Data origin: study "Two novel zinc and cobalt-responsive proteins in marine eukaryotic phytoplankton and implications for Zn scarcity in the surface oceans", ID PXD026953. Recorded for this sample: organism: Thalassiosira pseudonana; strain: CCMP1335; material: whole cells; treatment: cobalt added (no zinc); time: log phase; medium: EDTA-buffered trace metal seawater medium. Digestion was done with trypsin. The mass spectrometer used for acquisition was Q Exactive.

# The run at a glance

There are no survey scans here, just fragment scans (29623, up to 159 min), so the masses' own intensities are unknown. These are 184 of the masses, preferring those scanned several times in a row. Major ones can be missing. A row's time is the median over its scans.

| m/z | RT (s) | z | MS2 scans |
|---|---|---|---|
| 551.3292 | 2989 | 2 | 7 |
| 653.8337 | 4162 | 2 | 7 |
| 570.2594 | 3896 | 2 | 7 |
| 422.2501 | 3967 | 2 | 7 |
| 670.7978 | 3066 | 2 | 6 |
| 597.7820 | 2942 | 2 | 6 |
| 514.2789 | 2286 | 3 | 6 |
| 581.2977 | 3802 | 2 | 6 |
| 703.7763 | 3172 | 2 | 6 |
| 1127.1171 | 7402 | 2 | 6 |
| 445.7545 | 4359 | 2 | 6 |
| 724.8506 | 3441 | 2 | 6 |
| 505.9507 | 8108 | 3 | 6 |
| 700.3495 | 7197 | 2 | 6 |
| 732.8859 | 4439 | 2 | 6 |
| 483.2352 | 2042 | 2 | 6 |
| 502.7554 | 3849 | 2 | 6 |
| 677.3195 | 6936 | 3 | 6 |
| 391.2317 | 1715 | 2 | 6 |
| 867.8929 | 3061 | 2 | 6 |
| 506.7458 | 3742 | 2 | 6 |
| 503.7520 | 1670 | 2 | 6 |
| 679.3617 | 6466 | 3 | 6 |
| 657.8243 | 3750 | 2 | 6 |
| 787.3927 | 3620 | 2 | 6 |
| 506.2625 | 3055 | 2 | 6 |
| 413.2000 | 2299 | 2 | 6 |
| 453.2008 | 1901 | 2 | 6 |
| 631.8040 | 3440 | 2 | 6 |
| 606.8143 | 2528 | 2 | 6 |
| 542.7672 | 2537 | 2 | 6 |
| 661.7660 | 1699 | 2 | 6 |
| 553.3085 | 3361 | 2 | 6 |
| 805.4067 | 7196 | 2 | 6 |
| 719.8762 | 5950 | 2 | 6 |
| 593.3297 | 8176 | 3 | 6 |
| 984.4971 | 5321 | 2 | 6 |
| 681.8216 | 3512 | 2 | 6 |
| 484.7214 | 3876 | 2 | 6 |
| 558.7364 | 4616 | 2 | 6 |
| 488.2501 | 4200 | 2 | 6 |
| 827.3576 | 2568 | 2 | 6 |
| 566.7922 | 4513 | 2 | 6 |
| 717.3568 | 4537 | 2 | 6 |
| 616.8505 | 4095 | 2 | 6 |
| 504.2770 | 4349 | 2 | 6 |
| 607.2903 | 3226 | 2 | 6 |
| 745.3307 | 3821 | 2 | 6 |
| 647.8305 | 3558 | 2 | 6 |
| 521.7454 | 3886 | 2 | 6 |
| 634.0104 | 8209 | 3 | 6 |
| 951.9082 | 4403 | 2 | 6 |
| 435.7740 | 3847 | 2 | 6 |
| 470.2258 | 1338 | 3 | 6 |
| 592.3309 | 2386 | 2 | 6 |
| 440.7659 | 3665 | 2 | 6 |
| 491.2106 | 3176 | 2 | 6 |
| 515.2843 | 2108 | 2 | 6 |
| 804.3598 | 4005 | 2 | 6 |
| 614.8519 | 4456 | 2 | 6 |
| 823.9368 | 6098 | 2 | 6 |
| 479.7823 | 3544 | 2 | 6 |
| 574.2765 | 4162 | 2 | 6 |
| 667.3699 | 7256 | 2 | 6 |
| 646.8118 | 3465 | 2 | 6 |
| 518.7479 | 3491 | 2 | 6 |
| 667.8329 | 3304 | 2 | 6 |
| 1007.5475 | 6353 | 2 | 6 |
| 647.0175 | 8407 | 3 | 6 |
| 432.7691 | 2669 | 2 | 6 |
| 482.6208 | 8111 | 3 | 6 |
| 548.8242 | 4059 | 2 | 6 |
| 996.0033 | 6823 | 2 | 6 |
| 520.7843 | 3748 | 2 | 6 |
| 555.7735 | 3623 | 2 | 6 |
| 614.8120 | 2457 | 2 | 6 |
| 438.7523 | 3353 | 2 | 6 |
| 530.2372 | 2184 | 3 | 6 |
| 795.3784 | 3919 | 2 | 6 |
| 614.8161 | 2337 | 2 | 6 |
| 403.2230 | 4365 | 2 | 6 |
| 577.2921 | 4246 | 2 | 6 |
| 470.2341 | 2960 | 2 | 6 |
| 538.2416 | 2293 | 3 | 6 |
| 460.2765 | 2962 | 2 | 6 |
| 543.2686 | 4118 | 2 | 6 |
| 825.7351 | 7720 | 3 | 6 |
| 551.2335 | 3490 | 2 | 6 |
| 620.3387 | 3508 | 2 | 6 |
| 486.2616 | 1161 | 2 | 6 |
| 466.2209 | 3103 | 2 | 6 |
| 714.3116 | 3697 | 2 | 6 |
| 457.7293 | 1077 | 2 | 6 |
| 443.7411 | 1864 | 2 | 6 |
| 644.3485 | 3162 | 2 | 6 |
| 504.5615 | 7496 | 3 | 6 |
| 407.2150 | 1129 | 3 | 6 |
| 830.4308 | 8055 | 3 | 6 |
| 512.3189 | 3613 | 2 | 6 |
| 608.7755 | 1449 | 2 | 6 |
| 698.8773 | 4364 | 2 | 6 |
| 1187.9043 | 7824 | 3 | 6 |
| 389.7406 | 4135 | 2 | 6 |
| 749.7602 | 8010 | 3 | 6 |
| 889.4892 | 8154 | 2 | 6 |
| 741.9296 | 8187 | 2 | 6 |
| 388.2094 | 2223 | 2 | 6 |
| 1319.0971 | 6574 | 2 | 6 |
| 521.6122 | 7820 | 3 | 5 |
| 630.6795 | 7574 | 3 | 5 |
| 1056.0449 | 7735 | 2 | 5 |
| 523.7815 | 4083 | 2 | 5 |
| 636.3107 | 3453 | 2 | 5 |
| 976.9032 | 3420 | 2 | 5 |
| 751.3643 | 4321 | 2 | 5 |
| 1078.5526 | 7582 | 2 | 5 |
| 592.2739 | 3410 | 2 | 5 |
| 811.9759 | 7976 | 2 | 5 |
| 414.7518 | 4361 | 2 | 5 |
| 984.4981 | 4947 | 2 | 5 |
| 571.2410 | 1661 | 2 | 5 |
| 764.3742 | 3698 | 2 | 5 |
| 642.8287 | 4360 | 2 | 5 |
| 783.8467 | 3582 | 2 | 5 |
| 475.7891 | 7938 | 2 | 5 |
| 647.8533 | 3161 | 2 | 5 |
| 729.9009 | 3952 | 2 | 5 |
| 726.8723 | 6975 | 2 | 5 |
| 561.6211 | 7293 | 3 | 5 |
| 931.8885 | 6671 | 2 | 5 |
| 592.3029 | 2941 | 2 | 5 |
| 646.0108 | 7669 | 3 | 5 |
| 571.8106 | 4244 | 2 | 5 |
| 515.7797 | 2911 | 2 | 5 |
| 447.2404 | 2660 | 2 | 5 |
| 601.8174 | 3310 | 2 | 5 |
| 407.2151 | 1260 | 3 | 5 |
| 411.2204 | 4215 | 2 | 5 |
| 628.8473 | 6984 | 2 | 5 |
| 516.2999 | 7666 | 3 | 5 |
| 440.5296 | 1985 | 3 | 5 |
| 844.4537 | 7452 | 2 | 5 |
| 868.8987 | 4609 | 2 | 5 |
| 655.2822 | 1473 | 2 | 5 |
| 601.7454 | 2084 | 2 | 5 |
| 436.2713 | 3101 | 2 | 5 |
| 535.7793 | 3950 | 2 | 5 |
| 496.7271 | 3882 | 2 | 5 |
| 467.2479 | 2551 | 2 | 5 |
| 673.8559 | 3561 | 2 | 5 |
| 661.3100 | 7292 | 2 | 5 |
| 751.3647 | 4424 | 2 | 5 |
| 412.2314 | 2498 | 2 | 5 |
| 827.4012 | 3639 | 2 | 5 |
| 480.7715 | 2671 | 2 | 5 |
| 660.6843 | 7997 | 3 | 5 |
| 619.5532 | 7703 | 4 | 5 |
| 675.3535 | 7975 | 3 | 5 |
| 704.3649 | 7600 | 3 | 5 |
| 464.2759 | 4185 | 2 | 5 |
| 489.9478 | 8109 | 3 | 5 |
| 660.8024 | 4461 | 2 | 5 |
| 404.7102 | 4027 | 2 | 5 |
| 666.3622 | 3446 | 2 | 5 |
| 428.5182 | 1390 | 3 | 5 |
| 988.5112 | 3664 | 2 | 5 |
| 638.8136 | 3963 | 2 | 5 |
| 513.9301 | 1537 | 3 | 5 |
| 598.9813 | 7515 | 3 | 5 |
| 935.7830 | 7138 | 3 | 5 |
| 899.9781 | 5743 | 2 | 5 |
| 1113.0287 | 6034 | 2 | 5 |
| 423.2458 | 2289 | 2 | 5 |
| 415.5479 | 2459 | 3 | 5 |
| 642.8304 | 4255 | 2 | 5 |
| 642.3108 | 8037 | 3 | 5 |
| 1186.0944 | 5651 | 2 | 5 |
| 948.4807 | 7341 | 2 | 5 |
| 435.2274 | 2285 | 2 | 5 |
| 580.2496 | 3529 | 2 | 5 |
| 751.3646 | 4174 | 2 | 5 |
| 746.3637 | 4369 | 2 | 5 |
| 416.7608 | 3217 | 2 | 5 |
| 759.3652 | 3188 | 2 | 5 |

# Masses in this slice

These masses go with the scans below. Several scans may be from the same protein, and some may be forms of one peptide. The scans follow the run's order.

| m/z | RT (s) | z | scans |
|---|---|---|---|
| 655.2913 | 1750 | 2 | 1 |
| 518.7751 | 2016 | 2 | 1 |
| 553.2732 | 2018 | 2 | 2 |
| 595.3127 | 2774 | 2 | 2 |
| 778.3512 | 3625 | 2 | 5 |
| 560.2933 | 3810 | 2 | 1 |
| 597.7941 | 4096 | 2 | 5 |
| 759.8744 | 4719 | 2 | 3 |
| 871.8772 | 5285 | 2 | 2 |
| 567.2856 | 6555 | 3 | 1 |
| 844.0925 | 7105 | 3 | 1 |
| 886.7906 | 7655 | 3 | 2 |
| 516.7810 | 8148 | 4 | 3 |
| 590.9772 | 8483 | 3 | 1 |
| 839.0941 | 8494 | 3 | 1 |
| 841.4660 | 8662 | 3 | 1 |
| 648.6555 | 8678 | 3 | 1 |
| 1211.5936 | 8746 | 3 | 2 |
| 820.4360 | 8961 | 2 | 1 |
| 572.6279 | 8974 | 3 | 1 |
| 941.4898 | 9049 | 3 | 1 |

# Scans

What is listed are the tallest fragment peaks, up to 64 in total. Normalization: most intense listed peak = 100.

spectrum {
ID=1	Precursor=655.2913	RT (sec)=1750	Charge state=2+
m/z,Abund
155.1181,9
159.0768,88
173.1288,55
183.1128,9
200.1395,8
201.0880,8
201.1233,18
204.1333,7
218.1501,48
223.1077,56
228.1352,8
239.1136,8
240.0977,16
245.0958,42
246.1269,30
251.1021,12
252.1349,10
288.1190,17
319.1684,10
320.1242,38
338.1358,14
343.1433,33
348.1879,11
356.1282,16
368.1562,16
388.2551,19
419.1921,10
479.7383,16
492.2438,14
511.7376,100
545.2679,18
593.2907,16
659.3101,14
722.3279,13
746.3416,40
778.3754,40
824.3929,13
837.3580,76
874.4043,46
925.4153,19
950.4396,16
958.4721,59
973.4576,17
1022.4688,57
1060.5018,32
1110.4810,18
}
Suggested sequence: SAEPM(ox)C(cam)TEGIAK
Estimated probability: 0.95
Matched peaks: 159.08 = b2 | 200.14 = y2-H2O | 201.12 = y2-NH3 | 218.15 = y2 | 288.12 = b3 | 388.26 = y4 | 479.74 = y9-CH4SO²⁺ | 511.74 = y9²⁺ | 778.38 = y7 | 925.42 = y8 | 958.47 = y9-CH4SO | 1022.47 = y9

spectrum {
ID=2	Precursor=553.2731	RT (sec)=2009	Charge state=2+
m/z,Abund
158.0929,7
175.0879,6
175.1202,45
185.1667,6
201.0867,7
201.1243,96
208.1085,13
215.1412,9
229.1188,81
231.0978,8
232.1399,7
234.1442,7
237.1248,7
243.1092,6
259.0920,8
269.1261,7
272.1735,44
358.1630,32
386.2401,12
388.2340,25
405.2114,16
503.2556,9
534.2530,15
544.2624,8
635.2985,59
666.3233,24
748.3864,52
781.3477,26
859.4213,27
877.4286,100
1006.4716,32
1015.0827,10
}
Suggested sequence: VEELTETER
Estimated probability: 0.99
Matched peaks: 158.09 = y1-NH3 | 175.12 = y1 | 201.12 = a2 | 215.14 = int LT | 229.12 = b2 | 231.10 = int TE | 259.09 = int EE | 358.16 = b3 | 405.21 = y3 | 534.25 = y4 | 635.30 = y5 | 748.39 = y6 | 859.42 = y7-H2O | 877.43 = y7 | 1006.47 = y8

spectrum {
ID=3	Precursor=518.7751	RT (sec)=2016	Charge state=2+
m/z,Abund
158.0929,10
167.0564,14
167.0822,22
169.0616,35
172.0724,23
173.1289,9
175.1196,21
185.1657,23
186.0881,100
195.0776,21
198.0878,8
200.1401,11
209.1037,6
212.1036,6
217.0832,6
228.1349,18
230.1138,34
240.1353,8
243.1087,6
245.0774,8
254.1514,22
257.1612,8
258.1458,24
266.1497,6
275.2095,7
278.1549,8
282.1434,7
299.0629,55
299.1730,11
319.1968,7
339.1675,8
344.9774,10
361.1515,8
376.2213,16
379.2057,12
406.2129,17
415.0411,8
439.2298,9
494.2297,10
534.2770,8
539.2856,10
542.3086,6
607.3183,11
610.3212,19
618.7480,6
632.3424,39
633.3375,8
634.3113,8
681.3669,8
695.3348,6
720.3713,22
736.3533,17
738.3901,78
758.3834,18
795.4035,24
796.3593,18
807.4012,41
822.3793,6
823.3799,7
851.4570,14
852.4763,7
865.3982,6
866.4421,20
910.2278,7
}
Suggested sequence: ANIGAAYGTAK
Estimated probability: 0.99
Matched peaks: 158.09 = a2 | 169.06 = b2-NH3 | 186.09 = b2 | 200.14 = y2-H2O | 212.10 = int GTA-H2O | 230.11 = int GTA | 282.14 = b3-NH3 | 299.17 = b3 | 319.20 = y3 | 339.17 = b4-NH3 | 376.22 = y4 | 539.29 = y5 | 610.32 = y6 | 681.37 = y7 | 720.37 = y8-H2O | 738.39 = y8 | 851.46 = y9

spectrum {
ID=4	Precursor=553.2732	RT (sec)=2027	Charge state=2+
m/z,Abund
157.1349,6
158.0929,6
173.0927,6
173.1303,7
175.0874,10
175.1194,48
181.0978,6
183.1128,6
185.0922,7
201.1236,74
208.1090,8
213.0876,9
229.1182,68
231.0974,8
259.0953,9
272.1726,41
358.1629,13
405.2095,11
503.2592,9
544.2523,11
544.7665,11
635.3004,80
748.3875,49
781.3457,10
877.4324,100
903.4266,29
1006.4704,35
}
The same precursor as scan 2 and at about the same time. The peaks in common include that scan's b2, b3, y1, y3, y5, y6, y7 and y8.
Suggested sequence: VEELTETER
Estimated probability: 0.99
Matched peaks: 158.09 = y1-NH3 | 175.12 = y1 | 201.12 = a2 | 213.09 = int TE-H2O | 229.12 = b2 | 231.10 = int TE | 259.10 = int EE | 358.16 = b3 | 405.21 = y3 | 544.77 = parent-NH3²⁺ | 635.30 = y5 | 748.39 = y6 | 877.43 = y7 | 1006.47 = y8

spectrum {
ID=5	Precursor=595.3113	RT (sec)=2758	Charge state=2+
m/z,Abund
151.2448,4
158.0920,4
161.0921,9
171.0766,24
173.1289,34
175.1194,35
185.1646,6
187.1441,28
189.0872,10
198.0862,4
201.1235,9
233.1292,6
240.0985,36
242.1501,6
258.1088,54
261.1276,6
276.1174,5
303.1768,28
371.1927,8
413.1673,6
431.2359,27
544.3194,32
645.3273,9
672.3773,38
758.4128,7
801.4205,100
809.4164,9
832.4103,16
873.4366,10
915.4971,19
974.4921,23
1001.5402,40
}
Suggested sequence: STSIEQLQGAR
Estimated probability: 0.99
Matched peaks: 158.09 = y1-NH3 | 161.09 = a2 | 171.08 = b2-H2O | 173.13 = int SI-CO | 175.12 = y1 | 189.09 = b2 | 201.12 = int SI | 242.15 = int QL | 258.11 = b3-H2O | 276.12 = b3 | 303.18 = y3 | 371.19 = b4-H2O | 431.24 = y4 | 544.32 = y5 | 672.38 = y6 | 801.42 = y7 | 1001.54 = y9

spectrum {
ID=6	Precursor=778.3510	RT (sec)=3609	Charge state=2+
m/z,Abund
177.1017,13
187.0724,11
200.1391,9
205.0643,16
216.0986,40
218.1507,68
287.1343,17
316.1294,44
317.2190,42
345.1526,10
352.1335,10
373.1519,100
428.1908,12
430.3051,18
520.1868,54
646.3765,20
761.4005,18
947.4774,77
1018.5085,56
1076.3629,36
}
Suggested sequence: EGFGM(ox)AGEDSELVAK
Estimated probability: 0.99
Matched peaks: 187.07 = b2 | 200.14 = y2-H2O | 205.06 = int GM(ox) | 218.15 = y2 | 316.13 = b3-H2O | 317.22 = y3 | 352.13 = int FGM(ox) | 373.15 = b4-H2O | 430.31 = y4 | 520.19 = b5-H2O | 646.38 = y6 | 761.40 = y7 | 947.48 = y9 | 1018.51 = y10

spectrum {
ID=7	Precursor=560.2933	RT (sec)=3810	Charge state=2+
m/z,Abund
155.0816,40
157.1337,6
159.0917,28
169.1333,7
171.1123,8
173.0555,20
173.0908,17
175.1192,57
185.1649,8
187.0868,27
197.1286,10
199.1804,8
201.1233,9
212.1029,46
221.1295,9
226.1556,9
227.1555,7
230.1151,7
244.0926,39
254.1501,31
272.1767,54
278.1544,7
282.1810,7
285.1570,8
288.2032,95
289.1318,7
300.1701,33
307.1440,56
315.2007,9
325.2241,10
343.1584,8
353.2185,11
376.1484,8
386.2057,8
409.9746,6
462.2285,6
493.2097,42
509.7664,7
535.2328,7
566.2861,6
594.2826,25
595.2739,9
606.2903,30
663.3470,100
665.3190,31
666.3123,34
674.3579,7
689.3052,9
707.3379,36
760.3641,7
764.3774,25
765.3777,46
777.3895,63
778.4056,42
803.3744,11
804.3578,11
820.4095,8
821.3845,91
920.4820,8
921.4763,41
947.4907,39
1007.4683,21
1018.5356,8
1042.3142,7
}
Suggested sequence: ATGLNPYDIR
Estimated probability: 0.99
Matched peaks: 155.08 = b2-H2O | 173.09 = b2 | 175.12 = y1 | 212.10 = b3-H2O | 230.12 = b3 | 285.16 = int GLN | 288.20 = y2 | 376.15 = int PYD | 386.21 = y3-NH3 | 566.29 = y4 | 663.35 = y5 | 760.36 = y6-NH3 | 777.39 = y6 | 947.49 = y8

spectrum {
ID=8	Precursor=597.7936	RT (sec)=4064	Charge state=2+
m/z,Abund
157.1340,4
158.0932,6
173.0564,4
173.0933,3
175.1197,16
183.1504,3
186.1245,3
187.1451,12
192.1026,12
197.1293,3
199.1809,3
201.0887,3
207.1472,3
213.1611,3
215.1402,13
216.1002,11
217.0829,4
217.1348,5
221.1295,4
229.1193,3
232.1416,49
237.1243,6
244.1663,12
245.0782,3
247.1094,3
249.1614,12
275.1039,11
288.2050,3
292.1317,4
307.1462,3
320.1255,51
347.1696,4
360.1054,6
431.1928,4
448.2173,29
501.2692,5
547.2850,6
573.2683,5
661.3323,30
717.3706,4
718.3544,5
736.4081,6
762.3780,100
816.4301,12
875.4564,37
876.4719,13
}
Suggested sequence: unknown

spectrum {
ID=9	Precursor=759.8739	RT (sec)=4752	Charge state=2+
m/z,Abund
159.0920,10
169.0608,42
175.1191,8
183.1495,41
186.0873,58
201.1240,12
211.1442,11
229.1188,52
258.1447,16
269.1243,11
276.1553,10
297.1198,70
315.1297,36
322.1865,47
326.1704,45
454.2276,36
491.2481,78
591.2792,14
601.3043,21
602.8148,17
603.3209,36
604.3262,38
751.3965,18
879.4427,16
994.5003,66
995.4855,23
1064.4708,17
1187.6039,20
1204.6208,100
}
Suggested sequence: EGQPLDQFISQEK
Estimated probability: 0.99
Matched peaks: 169.06 = b2-H2O | 183.15 = int PL-CO | 186.09 = int GQ | 201.12 = int IS | 211.14 = int PL | 229.12 = int LD | 258.14 = y2-H2O | 276.16 = y2 | 297.12 = b3-H2O | 315.13 = b3 | 326.17 = int PLD | 454.23 = int QPLD | 491.25 = y4 | 602.81 = y10²⁺ | 604.33 = y5 | 751.40 = y6 | 1187.60 = y10-NH3 | 1204.62 = y10

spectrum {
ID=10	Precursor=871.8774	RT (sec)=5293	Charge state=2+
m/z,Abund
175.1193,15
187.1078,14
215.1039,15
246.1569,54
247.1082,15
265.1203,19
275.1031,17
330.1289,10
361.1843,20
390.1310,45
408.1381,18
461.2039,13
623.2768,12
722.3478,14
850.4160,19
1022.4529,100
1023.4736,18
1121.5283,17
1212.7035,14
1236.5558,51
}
Suggested sequence: EYDVDVGDQVFDDAR
Estimated probability: 0.99
Matched peaks: 175.12 = y1 | 187.11 = int DV-CO | 215.10 = int DV | 246.16 = y2 | 265.12 = a2 | 275.10 = b2-H2O | 330.13 = int DVD | 361.18 = y3 | 390.13 = b3-H2O | 408.14 = b3 | 623.28 = y5 | 722.35 = y6 | 850.42 = y7 | 1022.45 = y9 | 1121.53 = y10 | 1236.56 = y11

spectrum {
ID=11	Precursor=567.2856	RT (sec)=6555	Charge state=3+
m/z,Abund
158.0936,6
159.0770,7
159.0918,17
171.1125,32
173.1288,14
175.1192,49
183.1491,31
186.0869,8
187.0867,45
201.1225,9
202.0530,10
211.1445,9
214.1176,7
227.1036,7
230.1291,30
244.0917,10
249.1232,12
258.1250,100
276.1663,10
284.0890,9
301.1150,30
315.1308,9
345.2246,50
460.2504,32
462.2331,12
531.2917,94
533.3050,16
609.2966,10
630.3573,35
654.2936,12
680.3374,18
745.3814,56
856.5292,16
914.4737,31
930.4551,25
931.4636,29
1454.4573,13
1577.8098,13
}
Suggested sequence: AWVAENVGQDVADAVR
Estimated probability: 0.99
Matched peaks: 158.09 = y1-NH3 | 159.09 = immonium W | 171.11 = int VA | 175.12 = y1 | 186.09 = int GQ | 214.12 = int NV | 230.13 = a2 | 244.09 = int EN | 258.13 = b2 | 301.12 = int GQD | 315.13 = int AEN | 345.22 = y3 | 460.25 = y4 | 531.29 = y5 | 630.36 = y6 | 654.29 = b6-NH3 | 745.38 = y7 | 930.46 = y9 | 931.46 = y9 M+1

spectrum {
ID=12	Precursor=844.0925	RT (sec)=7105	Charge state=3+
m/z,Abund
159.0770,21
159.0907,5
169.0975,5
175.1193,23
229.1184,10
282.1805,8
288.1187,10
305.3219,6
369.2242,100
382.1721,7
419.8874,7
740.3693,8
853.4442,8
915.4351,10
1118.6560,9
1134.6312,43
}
Suggested sequence: SAEYSATAIQNM(ox)LPAILQAGDPPR
Estimated probability: 0.90
Matched peaks: 159.08 = b2 | 169.10 = int PA | 175.12 = y1 | 282.18 = int LPA | 288.12 = b3 | 369.22 = y3 | 740.37 = y7 | 853.44 = y8 | 1134.63 = y11

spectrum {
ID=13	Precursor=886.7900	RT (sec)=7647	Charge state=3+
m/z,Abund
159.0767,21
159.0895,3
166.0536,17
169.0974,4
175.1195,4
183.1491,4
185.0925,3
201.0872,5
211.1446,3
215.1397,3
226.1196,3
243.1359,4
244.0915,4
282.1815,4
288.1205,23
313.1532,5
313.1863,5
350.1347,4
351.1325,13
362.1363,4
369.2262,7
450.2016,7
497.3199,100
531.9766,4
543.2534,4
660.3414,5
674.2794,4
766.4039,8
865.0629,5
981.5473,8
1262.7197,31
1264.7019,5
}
Relative to scan 12, the neutral mass is about 128.09 Da heavier. The peaks in common include that scan's b2 and b3. Shifted by that mass: that scan's y3 to 497.32 (y4 here), y8 to 981.55 (y9 here), y11 to 1262.72 (y12 here).
Suggested sequence: SAEYSATAIQNM(ox)LPAILQAGDPPRK
Estimated probability: 0.60
Matched peaks: 159.08 = b2 | 169.10 = int PA | 183.15 = int LP-CO | 201.09 = int AE | 211.14 = int LP | 244.09 = int AGD | 282.18 = int LPA | 288.12 = b3 | 313.19 = int AIQ | 497.32 = y4 | 981.55 = y9 | 1262.72 = y12

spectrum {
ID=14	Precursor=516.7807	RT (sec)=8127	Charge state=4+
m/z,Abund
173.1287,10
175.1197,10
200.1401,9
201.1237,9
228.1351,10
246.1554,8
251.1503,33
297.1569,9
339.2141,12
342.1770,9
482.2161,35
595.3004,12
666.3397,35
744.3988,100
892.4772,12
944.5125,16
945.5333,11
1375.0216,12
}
Suggested sequence: HLAC(cam)LALNNLSIPTENKR
Estimated probability: 0.90
Matched peaks: 173.13 = int LS-CO | 175.12 = y1 | 200.14 = int LN-CO | 201.12 = int LS | 228.14 = int LN | 251.15 = b2 | 342.18 = int LNN | 482.22 = b4 | 595.30 = b5 | 666.34 = b6 | 744.40 = y6 | 944.51 = y8

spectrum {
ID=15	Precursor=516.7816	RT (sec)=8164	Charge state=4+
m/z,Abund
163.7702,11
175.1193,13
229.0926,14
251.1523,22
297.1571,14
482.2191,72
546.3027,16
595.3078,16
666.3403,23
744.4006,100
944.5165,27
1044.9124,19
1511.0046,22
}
Same precursor as scan 14. The peaks in common include scan 14's b2, b4, b5, b6, y1, y6 and y8.
Suggested sequence: HLAC(cam)LALNNLSIPTENKR
Estimated probability: 0.90
Matched peaks: 175.12 = y1 | 229.09 = int NN | 251.15 = b2 | 482.22 = b4 | 546.30 = y4 | 595.31 = b5 | 666.34 = b6 | 744.40 = y6 | 944.52 = y8

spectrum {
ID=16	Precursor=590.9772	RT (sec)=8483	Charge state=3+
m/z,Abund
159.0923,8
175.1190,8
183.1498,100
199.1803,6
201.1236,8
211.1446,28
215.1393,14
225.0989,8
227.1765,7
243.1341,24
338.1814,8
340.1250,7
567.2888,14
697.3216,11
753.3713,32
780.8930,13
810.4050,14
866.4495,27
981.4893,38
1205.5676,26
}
Suggested sequence: PILEISHDLWTQYR
Estimated probability: 0.99
Matched peaks: 159.09 = immonium W | 175.12 = y1 | 183.15 = a2 | 199.18 = int IL-CO | 201.12 = int IS | 211.14 = b2 | 215.14 = int LE-CO | 225.10 = int SH | 227.18 = int IL | 243.13 = int LE | 338.18 = y2 | 340.13 = int SHD | 567.29 = y4 | 753.37 = y5 | 780.89 = y12²⁺ | 866.45 = y6 | 981.49 = y7 | 1205.57 = y9

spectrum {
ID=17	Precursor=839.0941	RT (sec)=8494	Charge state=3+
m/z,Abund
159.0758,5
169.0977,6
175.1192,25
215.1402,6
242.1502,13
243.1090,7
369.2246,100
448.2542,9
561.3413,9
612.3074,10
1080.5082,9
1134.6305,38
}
Suggested sequence: SAEYSATAIQNMLPAILQAGDPPR isolated at M+1
Estimated probability: 0.55
Matched peaks: 159.08 = b2 | 169.10 = int PA | 175.12 = y1 | 242.15 = int IQ | 243.11 = int QN | 369.22 = y3 | 612.31 = y6 | 1134.63 = y11

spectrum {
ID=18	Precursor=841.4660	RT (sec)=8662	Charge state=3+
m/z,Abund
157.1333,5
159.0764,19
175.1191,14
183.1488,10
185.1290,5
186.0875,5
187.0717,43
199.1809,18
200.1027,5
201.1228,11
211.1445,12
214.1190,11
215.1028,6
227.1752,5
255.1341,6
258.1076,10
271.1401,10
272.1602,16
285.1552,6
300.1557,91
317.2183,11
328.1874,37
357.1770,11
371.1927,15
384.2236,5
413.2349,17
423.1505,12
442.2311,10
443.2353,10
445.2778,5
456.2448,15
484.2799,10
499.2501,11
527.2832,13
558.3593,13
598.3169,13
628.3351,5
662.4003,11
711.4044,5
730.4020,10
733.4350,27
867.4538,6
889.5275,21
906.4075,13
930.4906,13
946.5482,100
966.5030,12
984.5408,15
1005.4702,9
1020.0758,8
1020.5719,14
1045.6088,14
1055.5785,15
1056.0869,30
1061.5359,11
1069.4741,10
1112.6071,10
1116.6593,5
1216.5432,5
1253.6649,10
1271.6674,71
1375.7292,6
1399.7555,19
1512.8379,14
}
Suggested sequence: DALIAAGAIDVIKPIMAEGDLQGLK
Estimated probability: 0.99
Matched peaks: 157.13 = int AL-CO | 159.08 = a2 | 183.15 = int PI-CO | 185.13 = int AL | 186.09 = int QG | 187.07 = b2 | 199.18 = int LI-CO | 200.10 = int AAG | 211.14 = int PI | 215.10 = int DV | 227.18 = int LI | 258.11 = int AEG | 271.14 = int AAGA | 272.16 = a3 | 300.16 = b3 | 317.22 = y3 | 328.19 = y6-H2O²⁺ | 357.18 = int DLQ | 413.23 = b4 | 445.28 = y4 | 484.28 = b5 | 558.36 = y5 | 730.40 = y7 | 930.49 = y9 | 984.54 = y19²⁺ | 1020.08 = y20²⁺ | 1020.57 = y20²⁺ M+1 | 1055.58 = y21²⁺ | 1056.09 = y21²⁺ M+1 | 1061.54 = y10 | 1253.66 = y12-H2O | 1271.67 = y12 | 1399.76 = y13 | 1512.84 = y14

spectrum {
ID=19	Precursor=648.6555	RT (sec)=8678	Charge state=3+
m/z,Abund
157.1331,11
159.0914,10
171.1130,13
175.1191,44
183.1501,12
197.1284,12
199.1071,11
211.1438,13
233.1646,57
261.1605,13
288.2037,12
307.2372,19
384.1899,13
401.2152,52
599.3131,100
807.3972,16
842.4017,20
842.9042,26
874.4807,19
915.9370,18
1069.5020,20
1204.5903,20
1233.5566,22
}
Suggested sequence: IFALMDAVDAYIPTPER plus a sodium ion in place of a proton (+21.982 Da), site not determined
Estimated probability: 0.40
Matched peaks: 171.11 = int AV | 175.12 = y1 | 183.15 = int IP-CO | 199.11 = int PT | 211.14 = int IP | 233.16 = a2 | 261.16 = b2 | 384.19 = y3-NH3 | 401.22 = y3 | 599.31 = y5 | 842.40 = y15²⁺ | 842.90 = y15²⁺ M+1 | 915.94 = y16²⁺ | 1069.50 = b10

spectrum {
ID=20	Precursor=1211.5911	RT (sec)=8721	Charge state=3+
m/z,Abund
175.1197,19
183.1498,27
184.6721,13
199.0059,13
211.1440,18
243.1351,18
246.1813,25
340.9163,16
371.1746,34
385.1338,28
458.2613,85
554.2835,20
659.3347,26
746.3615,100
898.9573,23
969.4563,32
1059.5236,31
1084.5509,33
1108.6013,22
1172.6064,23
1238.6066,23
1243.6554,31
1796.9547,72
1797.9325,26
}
Suggested sequence: ELLSTYDFPGDDIPIC(cam)PGSALQAIEALSSNPDVK
Estimated probability: 0.90
Matched peaks: 183.15 = int IP-CO | 211.14 = int IP | 243.14 = b2 | 246.18 = y2 | 371.17 = int PIC(cam) | 385.13 = int PGDD | 458.26 = y4 | 554.28 = y5-H2O | 659.33 = y6 | 746.36 = y7 | 898.96 = y18²⁺ | 969.46 = b8 | 1059.52 = y10 | 1172.61 = y11 | 1243.66 = y12 | 1796.95 = y18

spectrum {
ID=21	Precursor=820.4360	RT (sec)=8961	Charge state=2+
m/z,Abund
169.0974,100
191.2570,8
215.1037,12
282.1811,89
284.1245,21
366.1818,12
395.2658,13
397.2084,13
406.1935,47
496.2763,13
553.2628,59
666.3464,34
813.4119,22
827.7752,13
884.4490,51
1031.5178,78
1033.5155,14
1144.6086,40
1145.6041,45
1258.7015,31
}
Suggested sequence: IDPAVLFAFLFGSDK
Estimated probability: 0.90
Matched peaks: 169.10 = int PA | 284.12 = int DPA | 366.18 = int FAF | 397.21 = b4 | 406.19 = y4 | 496.28 = b5 | 553.26 = y5 | 666.35 = y6 | 813.41 = y7 | 884.45 = y8 | 1031.52 = y9 | 1144.61 = y10 | 1145.60 = y10 M+1

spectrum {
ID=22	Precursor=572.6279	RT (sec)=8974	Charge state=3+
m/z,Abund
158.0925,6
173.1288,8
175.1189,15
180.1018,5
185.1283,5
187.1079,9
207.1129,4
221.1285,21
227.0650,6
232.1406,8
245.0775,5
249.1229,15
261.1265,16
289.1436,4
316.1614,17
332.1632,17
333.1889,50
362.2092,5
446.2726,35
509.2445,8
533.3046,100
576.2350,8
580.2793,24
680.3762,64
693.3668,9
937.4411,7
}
Suggested sequence: TFLM(ox)AIEDVFSITGR
Estimated probability: 0.99
Matched peaks: 158.09 = y1-NH3 | 175.12 = y1 | 185.13 = int AI | 221.13 = a2 | 227.07 = int ED-H2O | 232.14 = y2 | 245.08 = int ED | 249.12 = b2 | 261.13 = int LM(ox) | 316.16 = y3-NH3 | 332.16 = int LM(ox)A | 333.19 = y3 | 362.21 = b3 | 446.27 = y4 | 509.24 = b4 | 533.30 = y5 | 580.28 = b5 | 680.38 = y6 | 693.37 = b6 | 937.44 = b8

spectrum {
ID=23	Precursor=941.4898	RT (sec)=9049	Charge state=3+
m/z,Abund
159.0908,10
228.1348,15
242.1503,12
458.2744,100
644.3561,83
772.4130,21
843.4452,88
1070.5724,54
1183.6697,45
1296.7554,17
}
Suggested sequence: WTSNSLEDFSLFVILNLAQWPVSR
Estimated probability: 0.90
Matched peaks: 159.09 = immonium W | 228.13 = int LN | 458.27 = y4 | 644.36 = y5 | 772.41 = y6 | 843.45 = y7 | 1070.57 = y9 | 1183.67 = y10 | 1296.76 = y11

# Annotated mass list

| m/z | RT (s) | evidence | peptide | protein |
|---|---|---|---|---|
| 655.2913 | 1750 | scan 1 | SAEPM(ox)C(cam)TEGIAK | Carboxypeptidase (B8LDQ8) |
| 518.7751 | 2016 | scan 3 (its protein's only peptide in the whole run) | ANIGAAYGTAK | VAT4 (rests on one peptide) |
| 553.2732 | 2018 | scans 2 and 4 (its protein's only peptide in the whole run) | VEELTETER | Deoxyuridine 5'-triphosphate nucleotidohydrolase (B8C2V4) (rests on one peptide) |
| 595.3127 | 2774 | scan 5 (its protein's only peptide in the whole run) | STSIEQLQGAR | Uncharacterized protein (B8BZ09) (rests on one peptide) |
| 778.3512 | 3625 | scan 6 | EGFGM(ox)AGEDSELVAK | TPI2 |
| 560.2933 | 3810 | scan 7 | ATGLNPYDIR | Carboxypeptidase (B8LDQ8) |
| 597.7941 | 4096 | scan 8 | not assigned | - |
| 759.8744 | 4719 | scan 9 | EGQPLDQFISQEK | Uncharacterized protein (B8BYQ5) |
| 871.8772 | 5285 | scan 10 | EYDVDVGDQVFDDAR | Uncharacterized protein (B8C0K9) |
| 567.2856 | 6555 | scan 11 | AWVAENVGQDVADAVR | TPI2 |
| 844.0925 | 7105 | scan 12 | SAEYSATAIQNM(ox)LPAILQAGDPPR | Uncharacterized protein (B8BYQ5) |
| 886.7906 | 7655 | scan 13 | SAEYSATAIQNM(ox)LPAILQAGDPPRK (uncertain) | Uncharacterized protein (B8BYQ5), if the peptide is right |
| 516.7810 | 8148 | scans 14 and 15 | HLAC(cam)LALNNLSIPTENKR | Uncharacterized protein (B8BYQ5) |
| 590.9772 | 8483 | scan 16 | PILEISHDLWTQYR | Uncharacterized protein (B8BYQ5) |
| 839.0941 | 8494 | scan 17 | SAEYSATAIQNMLPAILQAGDPPR isolated at M+1 (uncertain) | Uncharacterized protein (B8BYQ5), if the peptide is right |
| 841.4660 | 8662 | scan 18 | DALIAAGAIDVIKPIMAEGDLQGLK | Uncharacterized protein (B8BYQ5) |
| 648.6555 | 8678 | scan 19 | IFALMDAVDAYIPTPER + a sodium ion in place of a proton (+21.982 Da) (site open) (only a guess) | tufA, if the peptide is right |
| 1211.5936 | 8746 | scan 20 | ELLSTYDFPGDDIPIC(cam)PGSALQAIEALSSNPDVK | tufA |
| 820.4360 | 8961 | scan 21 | IDPAVLFAFLFGSDK | - |
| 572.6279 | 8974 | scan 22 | TFLM(ox)AIEDVFSITGR | tufA |
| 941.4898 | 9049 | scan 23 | WTSNSLEDFSLFVILNLAQWPVSR | Uncharacterized protein (B8BYQ5) |

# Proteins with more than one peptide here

- Scans 1 and 7: 2 peptides of Carboxypeptidase (THAPSDRAFT_15093, B8LDQ8, Thalassiosira pseudonana). These scans cover residues 194-205 and 235-244 of its 396 residues.
- Scans 6 and 11: 2 peptides of Triosephosphate isomerase (TPI2, B5YLS7, Thalassiosira pseudonana). These scans cover residues 121-135 and 216-231 of its 276 residues.
- Scans 9, 12, 14, 15, 16, 18 and 23: 6 peptides of Uncharacterized protein (THAPSDRAFT_21916, B8BYQ5, Thalassiosira pseudonana). These scans cover residues 115-132, 268-316, 431-454, 503-516 and 519-531 of its 556 residues. Scans 13 and 17 may belong here too.
- Scans 20 and 22: 2 peptides of Elongation factor Tu, chloroplastic (tufA, A0T100, Thalassiosira pseudonana). These scans cover residues 156-189 and 220-234 of its 409 residues. Scan 19 may belong here too.